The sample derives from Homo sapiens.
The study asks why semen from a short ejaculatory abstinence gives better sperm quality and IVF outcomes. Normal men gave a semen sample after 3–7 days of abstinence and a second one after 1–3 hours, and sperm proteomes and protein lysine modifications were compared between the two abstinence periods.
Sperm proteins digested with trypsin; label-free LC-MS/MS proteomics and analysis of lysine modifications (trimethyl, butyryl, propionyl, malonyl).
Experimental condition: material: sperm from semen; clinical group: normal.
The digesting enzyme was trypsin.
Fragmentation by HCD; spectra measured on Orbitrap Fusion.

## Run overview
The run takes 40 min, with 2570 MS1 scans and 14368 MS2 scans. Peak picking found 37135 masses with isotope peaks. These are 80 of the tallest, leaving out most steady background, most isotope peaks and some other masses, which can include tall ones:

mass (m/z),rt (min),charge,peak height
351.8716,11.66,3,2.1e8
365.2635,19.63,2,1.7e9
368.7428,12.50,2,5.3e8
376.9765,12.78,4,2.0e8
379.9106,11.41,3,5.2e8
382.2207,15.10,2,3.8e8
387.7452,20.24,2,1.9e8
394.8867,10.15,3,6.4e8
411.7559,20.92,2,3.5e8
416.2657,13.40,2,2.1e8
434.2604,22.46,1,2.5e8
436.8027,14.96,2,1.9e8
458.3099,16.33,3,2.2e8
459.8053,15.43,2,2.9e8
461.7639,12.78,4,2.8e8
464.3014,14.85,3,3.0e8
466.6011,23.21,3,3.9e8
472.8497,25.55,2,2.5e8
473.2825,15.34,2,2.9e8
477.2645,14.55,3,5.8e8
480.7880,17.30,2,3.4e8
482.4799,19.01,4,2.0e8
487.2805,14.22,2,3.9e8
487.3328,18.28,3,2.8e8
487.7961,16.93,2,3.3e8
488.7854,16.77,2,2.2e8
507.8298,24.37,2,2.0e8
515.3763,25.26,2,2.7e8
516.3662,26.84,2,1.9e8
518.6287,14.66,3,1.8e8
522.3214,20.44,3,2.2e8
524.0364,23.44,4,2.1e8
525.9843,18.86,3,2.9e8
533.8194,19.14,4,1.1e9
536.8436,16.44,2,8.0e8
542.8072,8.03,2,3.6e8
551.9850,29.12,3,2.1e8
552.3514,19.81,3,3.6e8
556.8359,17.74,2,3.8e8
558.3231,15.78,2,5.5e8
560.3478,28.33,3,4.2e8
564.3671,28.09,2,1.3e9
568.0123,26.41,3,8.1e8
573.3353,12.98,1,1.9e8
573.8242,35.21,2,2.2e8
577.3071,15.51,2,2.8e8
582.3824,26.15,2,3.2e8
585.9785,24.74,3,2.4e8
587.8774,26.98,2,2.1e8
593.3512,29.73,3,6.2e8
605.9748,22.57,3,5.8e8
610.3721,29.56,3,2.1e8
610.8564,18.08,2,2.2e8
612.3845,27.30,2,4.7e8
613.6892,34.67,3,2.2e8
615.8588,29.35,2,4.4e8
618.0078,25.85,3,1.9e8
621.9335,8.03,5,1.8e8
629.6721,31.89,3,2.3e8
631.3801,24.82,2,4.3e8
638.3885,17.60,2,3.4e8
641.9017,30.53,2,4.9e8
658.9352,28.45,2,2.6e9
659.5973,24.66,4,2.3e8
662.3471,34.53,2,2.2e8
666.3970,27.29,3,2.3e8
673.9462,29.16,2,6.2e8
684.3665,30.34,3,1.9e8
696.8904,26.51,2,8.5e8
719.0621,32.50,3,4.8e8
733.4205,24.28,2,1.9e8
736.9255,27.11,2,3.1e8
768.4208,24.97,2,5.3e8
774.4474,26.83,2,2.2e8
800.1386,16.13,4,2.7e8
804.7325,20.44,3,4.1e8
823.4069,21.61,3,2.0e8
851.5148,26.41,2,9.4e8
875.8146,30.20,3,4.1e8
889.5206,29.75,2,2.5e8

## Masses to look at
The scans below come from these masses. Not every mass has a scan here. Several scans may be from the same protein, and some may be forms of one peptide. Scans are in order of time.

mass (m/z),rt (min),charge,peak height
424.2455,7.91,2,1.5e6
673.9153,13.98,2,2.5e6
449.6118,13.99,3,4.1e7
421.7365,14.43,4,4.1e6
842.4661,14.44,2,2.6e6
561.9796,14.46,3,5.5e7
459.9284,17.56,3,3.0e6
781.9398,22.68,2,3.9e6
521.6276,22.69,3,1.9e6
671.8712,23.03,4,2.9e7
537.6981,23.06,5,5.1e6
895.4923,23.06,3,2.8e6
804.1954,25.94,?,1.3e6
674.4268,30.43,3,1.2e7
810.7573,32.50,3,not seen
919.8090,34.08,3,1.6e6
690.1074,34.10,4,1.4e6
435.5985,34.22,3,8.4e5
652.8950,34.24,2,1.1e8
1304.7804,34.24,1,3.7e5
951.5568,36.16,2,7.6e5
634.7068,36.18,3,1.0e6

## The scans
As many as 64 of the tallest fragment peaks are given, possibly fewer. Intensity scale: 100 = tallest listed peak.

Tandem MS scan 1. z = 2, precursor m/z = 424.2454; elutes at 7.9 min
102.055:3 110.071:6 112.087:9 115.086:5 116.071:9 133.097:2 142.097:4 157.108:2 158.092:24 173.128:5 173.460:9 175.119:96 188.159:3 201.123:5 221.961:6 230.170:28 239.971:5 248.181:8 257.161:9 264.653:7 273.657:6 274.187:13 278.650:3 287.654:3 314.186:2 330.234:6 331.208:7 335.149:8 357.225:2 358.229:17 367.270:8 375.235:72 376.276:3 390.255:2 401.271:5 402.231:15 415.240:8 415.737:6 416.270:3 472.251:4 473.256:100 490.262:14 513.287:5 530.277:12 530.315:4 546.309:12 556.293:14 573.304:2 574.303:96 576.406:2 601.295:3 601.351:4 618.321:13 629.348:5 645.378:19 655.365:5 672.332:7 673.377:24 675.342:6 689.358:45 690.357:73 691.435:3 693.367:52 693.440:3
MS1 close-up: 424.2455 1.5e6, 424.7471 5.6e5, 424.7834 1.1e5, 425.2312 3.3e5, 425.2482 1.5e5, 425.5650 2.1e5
Fragment matches: none
Shortlist: unknown

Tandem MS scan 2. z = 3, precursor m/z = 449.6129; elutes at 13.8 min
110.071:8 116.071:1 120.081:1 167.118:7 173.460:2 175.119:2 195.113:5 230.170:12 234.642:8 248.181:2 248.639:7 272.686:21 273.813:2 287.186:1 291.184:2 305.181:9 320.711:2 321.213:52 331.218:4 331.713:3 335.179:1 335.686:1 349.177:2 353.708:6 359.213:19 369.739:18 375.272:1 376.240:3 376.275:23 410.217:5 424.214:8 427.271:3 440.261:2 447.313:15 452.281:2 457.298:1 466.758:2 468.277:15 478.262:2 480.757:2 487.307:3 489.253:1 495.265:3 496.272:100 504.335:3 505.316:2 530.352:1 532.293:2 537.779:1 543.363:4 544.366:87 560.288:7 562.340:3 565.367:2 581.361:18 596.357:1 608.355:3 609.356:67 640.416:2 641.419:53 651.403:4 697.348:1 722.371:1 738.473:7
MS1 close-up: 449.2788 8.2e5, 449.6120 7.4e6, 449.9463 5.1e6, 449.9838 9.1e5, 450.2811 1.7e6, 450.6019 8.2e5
Fragment matches: 376.275 -> y1, 447.313 -> y2, 544.366 -> y3, 272.686 -> y3++, 641.419 -> y4, 321.213 -> y4++, 738.473 -> y5, 369.739 -> y5++, 359.213 -> b1, 496.272 -> b2, 248.639 -> b2++, 609.356 -> b3, 305.181 -> b3++, 353.708 -> b4++, 478.262 -> b2-H2O, 331.218 -> a1, 468.277 -> a2, 581.361 -> a3, 167.118 -> internal-PP-CO, 195.113 -> internal-PP, 110.071 -> immonium H, 230.170 -> intact tag
Shortlist: {"[+229.1629]-EHLPPPAK[+229.1629]": "near certain"}

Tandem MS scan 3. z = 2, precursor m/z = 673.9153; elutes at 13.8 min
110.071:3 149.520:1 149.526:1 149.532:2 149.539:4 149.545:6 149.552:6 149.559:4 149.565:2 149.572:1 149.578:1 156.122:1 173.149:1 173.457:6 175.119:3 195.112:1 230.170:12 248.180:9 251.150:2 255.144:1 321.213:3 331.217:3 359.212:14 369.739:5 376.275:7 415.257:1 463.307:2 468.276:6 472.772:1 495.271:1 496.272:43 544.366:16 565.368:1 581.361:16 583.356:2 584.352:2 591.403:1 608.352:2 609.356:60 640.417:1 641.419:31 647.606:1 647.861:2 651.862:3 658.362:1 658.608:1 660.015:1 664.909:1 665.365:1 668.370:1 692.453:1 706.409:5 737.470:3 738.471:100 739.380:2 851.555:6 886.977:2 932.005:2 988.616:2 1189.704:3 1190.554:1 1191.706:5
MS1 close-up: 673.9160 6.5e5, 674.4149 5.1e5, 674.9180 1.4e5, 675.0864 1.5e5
Same neutral mass as scan 2, in a different charge state and at about the same time. Shared peaks include scan 2's b2, b3, y1, y3, y4, y4++, y5 and y5++.
Fragment matches: 376.275 -> y1, 544.366 -> y3, 641.419 -> y4, 321.213 -> y4++, 738.471 -> y5, 369.739 -> y5++, 851.555 -> y6, 988.616 -> y7, 359.212 -> b1, 496.272 -> b2, 609.356 -> b3, 706.409 -> b4, 331.217 -> a1, 468.276 -> a2, 581.361 -> a3, 664.909 -> parent-H2O++, 195.112 -> internal-PP, 251.150 -> internal-HL, 110.071 -> immonium H, 230.170 -> intact tag
Shortlist: {"[+229.1629]-EHLPPPAK[+229.1629]": "near certain"}

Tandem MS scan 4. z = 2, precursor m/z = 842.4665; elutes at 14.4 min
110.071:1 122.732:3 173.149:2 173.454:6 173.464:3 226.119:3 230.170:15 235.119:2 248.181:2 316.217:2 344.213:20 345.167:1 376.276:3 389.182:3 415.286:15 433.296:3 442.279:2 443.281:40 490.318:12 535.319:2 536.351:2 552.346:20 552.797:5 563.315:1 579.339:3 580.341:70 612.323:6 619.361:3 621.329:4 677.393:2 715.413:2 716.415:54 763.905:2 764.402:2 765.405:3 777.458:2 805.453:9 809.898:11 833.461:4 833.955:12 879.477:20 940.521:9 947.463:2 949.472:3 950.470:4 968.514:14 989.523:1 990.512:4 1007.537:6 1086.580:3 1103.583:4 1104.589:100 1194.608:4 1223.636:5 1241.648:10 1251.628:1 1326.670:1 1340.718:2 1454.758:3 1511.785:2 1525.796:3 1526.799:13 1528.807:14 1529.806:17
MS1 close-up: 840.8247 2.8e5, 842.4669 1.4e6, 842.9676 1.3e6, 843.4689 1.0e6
Fragment matches: 376.276 -> y1, 433.296 -> y2, 490.318 -> y3, 619.361 -> y4, 716.415 -> y5, 879.477 -> y6, 1007.537 -> y7, 1104.589 -> y8, 552.797 -> y8++, 1241.648 -> y9, 621.329 -> y9++, 1340.718 -> y10, 344.213 -> b1, 443.281 -> b2, 580.341 -> b3, 677.393 -> b4, 805.453 -> b5, 968.514 -> b6, 1194.608 -> b8, 1251.628 -> b9, 989.523 -> y7-H2O, 990.512 -> y7-NH3, 1086.580 -> y8-H2O, 1223.636 -> y9-H2O, 612.323 -> y9-H2O++, 563.315 -> b3-NH3, 316.217 -> a1, 415.286 -> a2, 552.346 -> a3, 777.458 -> a5, 940.521 -> a6, 833.461 -> parent-H2O++, 833.955 -> parent-NH3++, 226.119 -> internal-PQ, 235.119 -> internal-HP, 389.182 -> internal-PQY, 110.071 -> immonium H, 230.170 -> intact tag
Shortlist: {"[+229.1629]-NVHPQYPEGGK[+229.1629]": "near certain"}

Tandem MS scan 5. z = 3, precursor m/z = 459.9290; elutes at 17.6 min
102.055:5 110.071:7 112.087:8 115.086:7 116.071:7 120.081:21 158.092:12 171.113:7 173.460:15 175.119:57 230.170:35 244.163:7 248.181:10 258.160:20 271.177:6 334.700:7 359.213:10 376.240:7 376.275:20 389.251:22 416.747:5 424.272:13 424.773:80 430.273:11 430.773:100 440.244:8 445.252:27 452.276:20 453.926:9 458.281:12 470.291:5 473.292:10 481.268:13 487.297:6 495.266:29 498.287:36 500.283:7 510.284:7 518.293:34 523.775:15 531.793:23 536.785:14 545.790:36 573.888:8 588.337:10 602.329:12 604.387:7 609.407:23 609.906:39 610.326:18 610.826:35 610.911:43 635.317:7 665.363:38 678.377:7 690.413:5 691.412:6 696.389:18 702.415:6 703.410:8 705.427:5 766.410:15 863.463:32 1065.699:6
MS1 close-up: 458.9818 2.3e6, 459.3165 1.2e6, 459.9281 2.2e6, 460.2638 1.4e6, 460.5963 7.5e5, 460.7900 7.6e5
Fragment matches: 175.119 -> y1, 389.251 -> y3, 518.293 -> y4, 665.363 -> y5, 766.410 -> y6, 863.463 -> y7, 510.284 -> y8++, 359.213 -> b1, 258.160 -> b2++, 495.266 -> b6++, 545.790 -> b7++, 602.329 -> b8++, 158.092 -> y1-NH3, 271.177 -> y2-NH3, 500.283 -> y4-H2O, 498.287 -> b2-NH3, 696.389 -> b4-NH3, 536.785 -> b7-H2O++, 453.926 -> parent-H2O+++, 102.055 -> immonium E, 112.087 -> immonium R-NH3, 120.081 -> immonium F, 230.170 -> intact tag
Shortlist: {"[+229.1629]-ERPTFETLR": "near certain"}

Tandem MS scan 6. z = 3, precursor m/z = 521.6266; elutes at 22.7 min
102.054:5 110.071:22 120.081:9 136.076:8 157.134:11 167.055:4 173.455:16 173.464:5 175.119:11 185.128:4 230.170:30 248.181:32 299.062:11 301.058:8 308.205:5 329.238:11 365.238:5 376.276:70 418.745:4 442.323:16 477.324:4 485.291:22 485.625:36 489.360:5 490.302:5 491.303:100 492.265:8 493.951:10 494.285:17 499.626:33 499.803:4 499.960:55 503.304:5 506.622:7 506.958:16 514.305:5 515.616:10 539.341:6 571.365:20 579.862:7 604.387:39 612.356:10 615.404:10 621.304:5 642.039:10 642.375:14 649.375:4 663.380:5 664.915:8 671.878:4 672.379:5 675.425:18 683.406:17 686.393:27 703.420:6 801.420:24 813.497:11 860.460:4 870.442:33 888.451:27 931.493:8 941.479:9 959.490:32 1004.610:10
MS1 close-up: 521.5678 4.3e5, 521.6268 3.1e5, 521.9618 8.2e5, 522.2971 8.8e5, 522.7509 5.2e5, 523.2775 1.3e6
Fragment matches: 376.276 -> y1, 491.303 -> y2, 604.387 -> y3, 675.425 -> y4, 329.238 -> b1, 442.323 -> b2, 571.365 -> b3, 686.393 -> b4, 801.420 -> b5, 888.451 -> b6, 959.490 -> b7, 860.460 -> y6-NH3, 870.442 -> b6-H2O, 941.479 -> b7-H2O, 931.493 -> a7, 157.134 -> internal-AL-CO, 185.128 -> internal-AL, 102.054 -> immonium E, 230.170 -> intact tag
Shortlist: {"[+229.1629]-VLEDN[+0.9840]SALDK[+229.1629]": "near certain"}

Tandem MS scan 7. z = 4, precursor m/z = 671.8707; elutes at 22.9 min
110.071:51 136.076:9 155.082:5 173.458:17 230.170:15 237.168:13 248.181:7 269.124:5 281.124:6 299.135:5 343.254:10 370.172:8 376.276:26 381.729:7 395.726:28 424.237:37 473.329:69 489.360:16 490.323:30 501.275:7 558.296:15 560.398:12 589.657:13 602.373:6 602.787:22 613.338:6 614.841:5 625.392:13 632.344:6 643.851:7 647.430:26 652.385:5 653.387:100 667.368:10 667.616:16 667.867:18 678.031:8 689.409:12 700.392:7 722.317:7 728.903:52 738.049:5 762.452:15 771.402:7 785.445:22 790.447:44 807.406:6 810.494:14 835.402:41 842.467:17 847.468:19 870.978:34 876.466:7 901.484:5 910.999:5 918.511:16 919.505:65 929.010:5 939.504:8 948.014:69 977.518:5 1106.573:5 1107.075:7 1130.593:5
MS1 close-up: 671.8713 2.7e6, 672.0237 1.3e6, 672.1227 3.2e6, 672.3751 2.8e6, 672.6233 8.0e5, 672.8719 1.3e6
Fragment matches: 376.276 -> y1, 473.329 -> y2, 237.168 -> y2++, 602.373 -> y3, 689.409 -> y4, 918.511 -> y6, 1130.593 -> y8, 643.851 -> y9++, 700.392 -> y10++, 728.903 -> y11++, 785.445 -> y12++, 842.467 -> y13++, 870.978 -> y14++, 919.505 -> y15++, 613.338 -> y15+++, 678.031 -> y17+++, 343.254 -> b1, 490.323 -> b2, 653.387 -> b3, 790.447 -> b4, 395.726 -> b4++, 847.468 -> b5, 424.237 -> b5++, 501.275 -> b7++, 558.296 -> b8++, 614.841 -> b9++, 589.657 -> b14+++, 948.014 -> b15++, 632.344 -> b15+++, 1106.573 -> b18++, 738.049 -> b18+++, 901.484 -> y6-NH3, 910.999 -> y15-NH3++, 939.504 -> b15-NH3++, 625.392 -> a3, 762.452 -> a4, 667.368 -> parent-H2O++++, 667.616 -> parent-NH3++++, 155.082 -> internal-GP, 269.124 -> internal-PGN, 110.071 -> immonium H, 136.076 -> immonium Y, 230.170 -> intact tag, 667.867 -> parent-NH3++++ isotope, 1107.075 -> b18++ isotope
Shortlist: {"[+229.1629]-LFYHGPGNLGIRPDQTSEPK[+229.1629]": "near certain"}
Probable co-eluting peptide: [+229.1629]-AC[+57.0215]M[+15.9949]GGLPSNAYSAIK[+229.1629] [z=3] - 489.360 -> y2, 560.398 -> y3, 647.430 -> y4, 722.317 -> b5, 810.494 -> y5, 835.402 -> b6

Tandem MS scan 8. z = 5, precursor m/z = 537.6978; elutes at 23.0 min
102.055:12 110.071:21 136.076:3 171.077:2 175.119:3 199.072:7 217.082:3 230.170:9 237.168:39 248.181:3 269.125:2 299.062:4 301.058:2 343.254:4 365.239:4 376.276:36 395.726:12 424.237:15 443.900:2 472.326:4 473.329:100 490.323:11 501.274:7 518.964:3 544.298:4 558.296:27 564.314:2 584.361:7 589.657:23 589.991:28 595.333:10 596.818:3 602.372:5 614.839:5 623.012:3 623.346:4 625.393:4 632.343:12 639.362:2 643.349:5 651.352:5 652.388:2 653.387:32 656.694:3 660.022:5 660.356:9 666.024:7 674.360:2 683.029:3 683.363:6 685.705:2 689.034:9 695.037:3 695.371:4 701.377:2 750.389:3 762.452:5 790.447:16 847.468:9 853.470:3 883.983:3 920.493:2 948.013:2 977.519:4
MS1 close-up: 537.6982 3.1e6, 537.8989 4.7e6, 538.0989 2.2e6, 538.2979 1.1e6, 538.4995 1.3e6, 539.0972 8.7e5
The same neutral mass as scan 7, at another charge and at about the same time. The peaks in common include scan 7's b9++, b14+++, b15++, b15+++, y1, y2, y2++ and y3.
Fragment matches: 376.276 -> y1, 473.329 -> y2, 237.168 -> y2++, 602.372 -> y3, 343.254 -> b1, 490.323 -> b2, 653.387 -> b3, 790.447 -> b4, 395.726 -> b4++, 847.468 -> b5, 424.237 -> b5++, 501.274 -> b7++, 558.296 -> b8++, 614.839 -> b9++, 643.349 -> b10++, 518.964 -> b12+++, 883.983 -> b14++, 589.657 -> b14+++, 948.013 -> b15++, 632.343 -> b15+++, 666.024 -> b16+++, 695.037 -> b17+++, 584.361 -> y3-H2O, 625.393 -> a3, 762.452 -> a4, 199.072 -> internal-SE-H2O, 217.082 -> internal-SE, 269.125 -> internal-PGN, 102.055 -> immonium E, 110.071 -> immonium H, 136.076 -> immonium Y, 230.170 -> intact tag, 589.991 -> b14+++ isotope, 695.371 -> b17+++ isotope
Shortlist: {"[+229.1629]-LFYHGPGNLGIRPDQTSEPK[+229.1629]": "near certain"}

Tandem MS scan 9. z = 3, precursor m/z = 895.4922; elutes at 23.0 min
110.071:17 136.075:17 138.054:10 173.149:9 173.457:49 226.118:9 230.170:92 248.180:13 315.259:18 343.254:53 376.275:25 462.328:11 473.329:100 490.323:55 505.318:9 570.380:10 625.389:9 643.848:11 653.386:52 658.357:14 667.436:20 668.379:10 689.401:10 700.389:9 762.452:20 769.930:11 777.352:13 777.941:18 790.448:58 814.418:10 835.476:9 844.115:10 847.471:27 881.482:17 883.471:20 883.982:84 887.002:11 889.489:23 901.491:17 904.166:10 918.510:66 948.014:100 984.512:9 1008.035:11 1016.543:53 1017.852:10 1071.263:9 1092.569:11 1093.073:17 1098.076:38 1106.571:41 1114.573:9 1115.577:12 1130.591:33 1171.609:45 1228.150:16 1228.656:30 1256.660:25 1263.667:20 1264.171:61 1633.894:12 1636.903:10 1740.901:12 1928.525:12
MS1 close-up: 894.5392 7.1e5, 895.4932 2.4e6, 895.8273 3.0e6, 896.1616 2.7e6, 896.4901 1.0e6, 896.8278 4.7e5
Same neutral mass as scan 7, in a different charge state and at about the same time. Shared peaks include that scan's b18++, y1, y2, y4, y6, y8, y9++ and y10++.
Fragment matches: 376.275 -> y1, 473.329 -> y2, 689.401 -> y4, 918.510 -> y6, 1130.591 -> y8, 643.848 -> y9++, 700.389 -> y10++, 1016.543 -> y17++, 1098.076 -> y18++, 1171.609 -> y19++, 343.254 -> b1, 490.323 -> b2, 653.386 -> b3, 790.448 -> b4, 847.471 -> b5, 1115.577 -> b8, 777.941 -> b12++, 883.982 -> b14++, 948.014 -> b15++, 1106.571 -> b18++, 901.491 -> y6-NH3, 1008.035 -> y17-NH3++, 315.259 -> a1, 462.328 -> a2, 625.389 -> a3, 762.452 -> a4, 889.489 -> parent-H2O+++, 110.071 -> immonium H, 136.075 -> immonium Y, 230.170 -> intact tag
Shortlist: {"[+229.1629]-LFYHGPGNLGIRPDQTSEPK[+229.1629]": "near certain"}

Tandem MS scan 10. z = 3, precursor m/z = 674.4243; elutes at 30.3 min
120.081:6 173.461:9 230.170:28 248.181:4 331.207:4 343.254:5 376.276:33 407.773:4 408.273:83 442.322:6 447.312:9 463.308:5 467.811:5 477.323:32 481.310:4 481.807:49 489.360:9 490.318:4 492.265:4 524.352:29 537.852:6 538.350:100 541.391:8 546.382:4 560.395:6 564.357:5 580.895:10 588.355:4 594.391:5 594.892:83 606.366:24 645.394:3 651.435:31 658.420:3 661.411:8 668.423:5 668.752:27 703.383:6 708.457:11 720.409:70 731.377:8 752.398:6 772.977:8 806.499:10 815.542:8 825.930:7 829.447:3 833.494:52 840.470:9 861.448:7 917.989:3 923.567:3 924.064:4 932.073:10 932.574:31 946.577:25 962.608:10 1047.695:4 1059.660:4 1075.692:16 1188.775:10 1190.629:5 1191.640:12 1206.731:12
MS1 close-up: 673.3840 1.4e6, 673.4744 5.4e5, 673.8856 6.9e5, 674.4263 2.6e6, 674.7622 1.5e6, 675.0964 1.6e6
Fragment matches: 376.276 -> y1, 477.323 -> y2, 606.366 -> y3, 720.409 -> y4, 833.494 -> y5, 946.577 -> y6, 1059.660 -> y7, 1206.731 -> y8, 815.542 -> b3, 408.273 -> b3++, 962.608 -> b4, 481.807 -> b4++, 1075.692 -> b5, 538.350 -> b5++, 1188.775 -> b6, 594.892 -> b6++, 651.435 -> b7++, 708.457 -> b8++, 772.977 -> b9++, 588.355 -> y3-H2O, 703.383 -> y4-NH3, 1047.695 -> a5, 668.423 -> parent-H2O+++, 668.752 -> parent-NH3+++, 120.081 -> immonium F, 230.170 -> intact tag
Shortlist: {"[+229.1629]-K[+229.1629]LDFIILNETK[+229.1629]": "near certain"}

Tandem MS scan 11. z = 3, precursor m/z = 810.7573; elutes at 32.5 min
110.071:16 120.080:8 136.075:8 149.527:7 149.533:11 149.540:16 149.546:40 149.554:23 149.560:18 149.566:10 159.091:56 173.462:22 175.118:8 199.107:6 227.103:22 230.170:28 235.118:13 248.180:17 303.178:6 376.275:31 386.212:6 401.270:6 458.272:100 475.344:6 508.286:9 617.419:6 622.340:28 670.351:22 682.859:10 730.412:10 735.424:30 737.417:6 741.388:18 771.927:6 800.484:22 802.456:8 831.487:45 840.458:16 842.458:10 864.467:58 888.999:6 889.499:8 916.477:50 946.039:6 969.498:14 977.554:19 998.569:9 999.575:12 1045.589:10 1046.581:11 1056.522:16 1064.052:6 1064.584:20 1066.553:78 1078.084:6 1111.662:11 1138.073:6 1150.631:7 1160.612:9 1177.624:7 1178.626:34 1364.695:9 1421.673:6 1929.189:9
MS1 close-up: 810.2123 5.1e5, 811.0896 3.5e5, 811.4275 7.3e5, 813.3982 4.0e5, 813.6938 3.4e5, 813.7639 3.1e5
Fragment matches: 175.118 -> y1, 458.272 -> y4, 670.351 -> y6, 741.388 -> y7, 840.458 -> y8, 969.498 -> y9, 1066.553 -> y10, 622.340 -> b4, 735.424 -> b5, 864.467 -> b6, 977.554 -> b7, 1064.584 -> b8, 1178.626 -> b9, 1364.695 -> b10, 1056.522 -> y19-H2O++, 1046.581 -> b8-H2O, 1160.612 -> b9-H2O, 1150.631 -> a9, 199.107 -> internal-PE-CO, 227.103 -> internal-PE, 136.075 -> immonium Y, 159.091 -> immonium W, 230.170 -> intact tag
Shortlist: {"[+229.1629]-ATGYLELSNWPEVAPDPSVR": "near certain"}

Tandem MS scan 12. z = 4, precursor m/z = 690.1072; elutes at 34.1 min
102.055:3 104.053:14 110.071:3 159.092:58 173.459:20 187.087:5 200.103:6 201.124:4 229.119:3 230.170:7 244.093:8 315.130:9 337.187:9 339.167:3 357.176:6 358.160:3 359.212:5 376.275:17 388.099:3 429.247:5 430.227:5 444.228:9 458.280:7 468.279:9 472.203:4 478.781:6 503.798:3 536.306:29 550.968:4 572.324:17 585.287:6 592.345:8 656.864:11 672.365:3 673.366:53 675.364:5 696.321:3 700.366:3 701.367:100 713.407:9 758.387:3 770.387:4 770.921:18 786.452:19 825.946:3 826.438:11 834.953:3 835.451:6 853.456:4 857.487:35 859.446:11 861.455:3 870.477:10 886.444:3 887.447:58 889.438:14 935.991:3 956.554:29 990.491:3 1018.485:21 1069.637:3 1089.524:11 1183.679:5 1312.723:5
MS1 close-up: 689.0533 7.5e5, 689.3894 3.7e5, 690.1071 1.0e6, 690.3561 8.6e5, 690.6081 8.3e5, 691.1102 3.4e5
Fragment matches: 376.275 -> y1, 536.306 -> y2, 673.366 -> y3, 337.187 -> y3++, 786.452 -> y4, 857.487 -> y5, 429.247 -> y5++, 956.554 -> y6, 478.781 -> y6++, 1069.637 -> y7, 1183.679 -> y8, 592.345 -> y8++, 1312.723 -> y9, 656.864 -> y9++, 713.407 -> y10++, 770.921 -> y11++, 834.953 -> y12++, 870.477 -> y13++, 935.991 -> y14++, 359.212 -> b1, 458.280 -> b2, 572.324 -> b3, 701.367 -> b4, 887.447 -> b5, 1018.485 -> b6, 1089.524 -> b7, 825.946 -> y12-H2O++, 826.438 -> y12-NH3++, 859.446 -> a5, 990.491 -> a6, 200.103 -> internal-AQ, 201.124 -> internal-DL-CO, 229.119 -> internal-DL, 244.093 -> internal-NE, 315.130 -> internal-AQD, 357.176 -> internal-QDL, 358.160 -> internal-DLE, 472.203 -> internal-DLEN, 102.055 -> immonium E, 104.053 -> immonium M, 110.071 -> immonium H, 159.092 -> immonium W, 230.170 -> intact tag, 835.451 -> y12++ isotope
Shortlist: {"[+229.1629]-EVNEWMAQDLENIVAIHC[+57.0215]K[+229.1629]": "near certain"}

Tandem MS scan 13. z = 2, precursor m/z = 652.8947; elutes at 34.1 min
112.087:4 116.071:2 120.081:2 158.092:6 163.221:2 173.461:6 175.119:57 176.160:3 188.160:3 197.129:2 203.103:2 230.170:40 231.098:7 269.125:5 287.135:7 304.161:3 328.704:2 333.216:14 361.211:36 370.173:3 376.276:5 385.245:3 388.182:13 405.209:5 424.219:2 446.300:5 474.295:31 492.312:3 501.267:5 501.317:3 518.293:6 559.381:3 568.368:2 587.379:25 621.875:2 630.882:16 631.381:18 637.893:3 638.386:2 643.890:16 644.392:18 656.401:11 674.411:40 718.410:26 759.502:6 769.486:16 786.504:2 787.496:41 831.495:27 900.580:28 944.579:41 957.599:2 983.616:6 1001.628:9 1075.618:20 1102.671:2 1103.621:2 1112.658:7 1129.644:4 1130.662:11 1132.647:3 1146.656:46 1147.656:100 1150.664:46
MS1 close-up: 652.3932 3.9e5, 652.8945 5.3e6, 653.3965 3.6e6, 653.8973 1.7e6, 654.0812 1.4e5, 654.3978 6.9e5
Fragment matches: 175.119 -> y1, 304.161 -> y2, 405.209 -> y3, 518.293 -> y4, 631.381 -> y5, 718.410 -> y6, 831.495 -> y7, 944.579 -> y8, 361.211 -> b1, 474.295 -> b2, 587.379 -> b3, 674.411 -> b4, 787.496 -> b5, 900.580 -> b6, 1001.628 -> b7, 1130.662 -> b8, 158.092 -> y1-NH3, 287.135 -> y2-NH3, 388.182 -> y3-NH3, 501.267 -> y4-NH3, 656.401 -> b4-H2O, 769.486 -> b5-H2O, 983.616 -> b7-H2O, 1112.658 -> b8-H2O, 333.216 -> a1, 446.300 -> a2, 559.381 -> a3, 759.502 -> a5, 1102.671 -> a8, 643.890 -> parent-H2O++, 203.103 -> internal-TE-CO, 231.098 -> internal-TE, 112.087 -> immonium R-NH3, 230.170 -> intact tag, 644.392 -> parent-H2O++ isotope
Shortlist: {"[+229.1629]-MLISILTER": "near certain"}

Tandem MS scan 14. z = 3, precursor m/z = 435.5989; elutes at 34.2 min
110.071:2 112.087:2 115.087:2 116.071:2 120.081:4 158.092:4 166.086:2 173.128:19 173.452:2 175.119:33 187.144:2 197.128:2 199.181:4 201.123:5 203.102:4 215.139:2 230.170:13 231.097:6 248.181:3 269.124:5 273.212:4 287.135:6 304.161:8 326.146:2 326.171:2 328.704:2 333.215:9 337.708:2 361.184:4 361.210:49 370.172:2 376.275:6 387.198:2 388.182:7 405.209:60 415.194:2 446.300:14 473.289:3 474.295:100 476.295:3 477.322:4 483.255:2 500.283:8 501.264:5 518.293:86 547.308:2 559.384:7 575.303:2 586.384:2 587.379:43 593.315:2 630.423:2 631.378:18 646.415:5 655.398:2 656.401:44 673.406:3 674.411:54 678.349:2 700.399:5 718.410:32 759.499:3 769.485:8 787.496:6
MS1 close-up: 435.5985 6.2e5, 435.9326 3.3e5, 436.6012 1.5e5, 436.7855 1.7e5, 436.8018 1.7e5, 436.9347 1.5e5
The same neutral mass as scan 13, in a different charge state and at about the same time. Shared peaks include that scan's b4, b5, y1, y2, y3, y4, y5 and y6.
Fragment matches: 175.119 -> y1, 304.161 -> y2, 405.209 -> y3, 518.293 -> y4, 631.378 -> y5, 718.410 -> y6, 361.210 -> b1, 474.295 -> b2, 587.379 -> b3, 674.411 -> b4, 787.496 -> b5, 158.092 -> y1-NH3, 287.135 -> y2-NH3, 387.198 -> y3-H2O, 388.182 -> y3-NH3, 500.283 -> y4-H2O, 501.264 -> y4-NH3, 700.399 -> y6-H2O, 656.401 -> b4-H2O, 769.485 -> b5-H2O, 333.215 -> a1, 446.300 -> a2, 559.384 -> a3, 646.415 -> a4, 759.499 -> a5, 173.128 -> internal-IS-CO, 187.144 -> internal-LT-CO, 197.128 -> internal-LT-H2O, 201.123 -> internal-IS, 203.102 -> internal-TE-CO, 215.139 -> internal-LT, 231.097 -> internal-TE, 112.087 -> immonium R-NH3, 230.170 -> intact tag
Shortlist: {"[+229.1629]-MLISILTER": "near certain"}

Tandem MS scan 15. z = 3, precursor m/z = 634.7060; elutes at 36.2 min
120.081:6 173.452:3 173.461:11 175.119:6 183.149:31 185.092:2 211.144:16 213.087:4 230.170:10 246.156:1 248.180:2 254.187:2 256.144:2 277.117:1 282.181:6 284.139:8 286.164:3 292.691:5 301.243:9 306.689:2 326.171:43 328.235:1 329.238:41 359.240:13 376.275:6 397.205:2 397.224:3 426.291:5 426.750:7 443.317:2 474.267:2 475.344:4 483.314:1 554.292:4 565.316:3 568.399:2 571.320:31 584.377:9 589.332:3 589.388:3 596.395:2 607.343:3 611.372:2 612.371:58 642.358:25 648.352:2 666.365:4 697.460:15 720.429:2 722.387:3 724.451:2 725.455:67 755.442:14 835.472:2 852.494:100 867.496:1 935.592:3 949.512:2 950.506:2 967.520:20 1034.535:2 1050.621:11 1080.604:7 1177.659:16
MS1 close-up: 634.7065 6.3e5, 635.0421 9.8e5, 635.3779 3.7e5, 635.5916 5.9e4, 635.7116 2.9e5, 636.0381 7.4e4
Fragment matches: 175.119 -> y1, 246.156 -> y2, 359.240 -> y3, 474.267 -> y4, 571.320 -> y5, 286.164 -> y5++, 642.358 -> y6, 755.442 -> y7, 852.494 -> y8, 426.750 -> y8++, 967.520 -> y9, 1080.604 -> y10, 1177.659 -> y11, 589.332 -> y11++, 329.238 -> b1, 426.291 -> b2, 612.371 -> b3, 725.455 -> b4, 935.592 -> b6, 1050.621 -> b7, 554.292 -> y5-NH3, 835.472 -> y8-NH3, 949.512 -> y9-H2O, 301.243 -> a1, 584.377 -> a3, 697.460 -> a4, 183.149 -> internal-IP-CO, 185.092 -> internal-DP-CO, 211.144 -> internal-IP, 213.087 -> internal-DP, 256.144 -> internal-PW-CO, 282.181 -> internal-PLA, 284.139 -> internal-PW, 326.171 -> internal-PLD, 397.224 -> internal-PWI, 607.343 -> internal-PLDPLA, 722.387 -> internal-PWIPLD, 230.170 -> intact tag
Shortlist: {"[+229.1629]-VPWIPLDPLAPDLAR": "near certain"}

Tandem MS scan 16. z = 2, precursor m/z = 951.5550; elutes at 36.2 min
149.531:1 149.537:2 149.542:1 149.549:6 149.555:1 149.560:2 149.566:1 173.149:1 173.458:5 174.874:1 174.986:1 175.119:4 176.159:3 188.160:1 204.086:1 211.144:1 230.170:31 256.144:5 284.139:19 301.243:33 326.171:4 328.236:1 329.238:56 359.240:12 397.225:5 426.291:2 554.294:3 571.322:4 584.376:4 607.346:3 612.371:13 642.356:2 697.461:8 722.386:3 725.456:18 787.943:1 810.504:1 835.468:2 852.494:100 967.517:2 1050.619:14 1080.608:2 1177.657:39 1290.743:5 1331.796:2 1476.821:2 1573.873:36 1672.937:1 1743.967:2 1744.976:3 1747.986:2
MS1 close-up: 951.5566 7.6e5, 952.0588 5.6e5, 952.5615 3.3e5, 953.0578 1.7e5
Same neutral mass as scan 15, in a different charge state and at about the same time. Shared peaks include that scan's y1, y3, y5, y6, y8, y9, y10 and y11.
Fragment matches: 175.119 -> y1, 359.240 -> y3, 571.322 -> y5, 642.356 -> y6, 852.494 -> y8, 967.517 -> y9, 1080.608 -> y10, 1177.657 -> y11, 1290.743 -> y12, 1476.821 -> y13, 1573.873 -> y14, 329.238 -> b1, 426.291 -> b2, 612.371 -> b3, 725.456 -> b4, 1050.619 -> b7, 1331.796 -> b10, 554.294 -> y5-NH3, 835.468 -> y8-NH3, 301.243 -> a1, 584.376 -> a3, 697.461 -> a4, 211.144 -> internal-IP, 256.144 -> internal-PW-CO, 284.139 -> internal-PW, 326.171 -> internal-PLD, 397.225 -> internal-PWI, 607.346 -> internal-PLDPLA, 722.386 -> internal-PWIPLD, 230.170 -> intact tag
Shortlist: {"[+229.1629]-VPWIPLDPLAPDLAR": "near certain"}

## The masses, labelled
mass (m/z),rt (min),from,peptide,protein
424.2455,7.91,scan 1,unknown,-
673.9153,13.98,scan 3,[+229.1629]-EHLPPPAK[+229.1629],CYB5R2
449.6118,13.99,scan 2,[+229.1629]-EHLPPPAK[+229.1629],CYB5R2
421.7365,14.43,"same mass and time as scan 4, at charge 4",[+229.1629]-NVHPQYPEGGK[+229.1629],CYB5R2
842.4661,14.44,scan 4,[+229.1629]-NVHPQYPEGGK[+229.1629],CYB5R2
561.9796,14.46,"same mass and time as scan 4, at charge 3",[+229.1629]-NVHPQYPEGGK[+229.1629],CYB5R2
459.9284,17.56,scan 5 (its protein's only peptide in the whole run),[+229.1629]-ERPTFETLR,FRK (rests on one peptide)
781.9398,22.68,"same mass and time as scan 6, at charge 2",[+229.1629]-VLEDN[+0.9840]SALDK[+229.1629],DPP4
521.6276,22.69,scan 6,[+229.1629]-VLEDN[+0.9840]SALDK[+229.1629],DPP4
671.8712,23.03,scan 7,[+229.1629]-LFYHGPGNLGIRPDQTSEPK[+229.1629],CYB5R2
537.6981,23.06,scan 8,[+229.1629]-LFYHGPGNLGIRPDQTSEPK[+229.1629],CYB5R2
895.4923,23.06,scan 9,[+229.1629]-LFYHGPGNLGIRPDQTSEPK[+229.1629],CYB5R2
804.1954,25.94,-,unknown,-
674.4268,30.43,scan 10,[+229.1629]-K[+229.1629]LDFIILNETK[+229.1629],DPP4
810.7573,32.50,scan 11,[+229.1629]-ATGYLELSNWPEVAPDPSVR,AP3B1
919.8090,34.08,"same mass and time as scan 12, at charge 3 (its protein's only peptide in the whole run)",[+229.1629]-EVNEWMAQDLENIVAIHC[+57.0215]K[+229.1629],TPTE (or a close relative) (rests on one peptide)
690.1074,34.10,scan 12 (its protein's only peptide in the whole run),[+229.1629]-EVNEWMAQDLENIVAIHC[+57.0215]K[+229.1629],TPTE (or a close relative) (rests on one peptide)
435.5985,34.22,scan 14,[+229.1629]-MLISILTER,ANXA3
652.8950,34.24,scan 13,[+229.1629]-MLISILTER,ANXA3
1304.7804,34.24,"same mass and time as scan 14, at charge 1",[+229.1629]-MLISILTER,ANXA3
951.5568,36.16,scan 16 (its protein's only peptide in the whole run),[+229.1629]-VPWIPLDPLAPDLAR,JMJD7 (rests on one peptide)
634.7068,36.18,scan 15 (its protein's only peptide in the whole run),[+229.1629]-VPWIPLDPLAPDLAR,JMJD7 (rests on one peptide)

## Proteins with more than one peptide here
- Scans 2, 3, 4, 7, 8 and 9: 3 peptides of NADH-cytochrome b5 reductase 2 (CYB5R2, Q6BCY4). These scans cover residues 91-101, 124-143 and 235-242 of its 276 residues.
- Scans 6 and 10: 2 peptides of Dipeptidyl peptidase 4 (DPP4, P27487). These scans cover residues 493-502 and 513-523 of its 766 residues.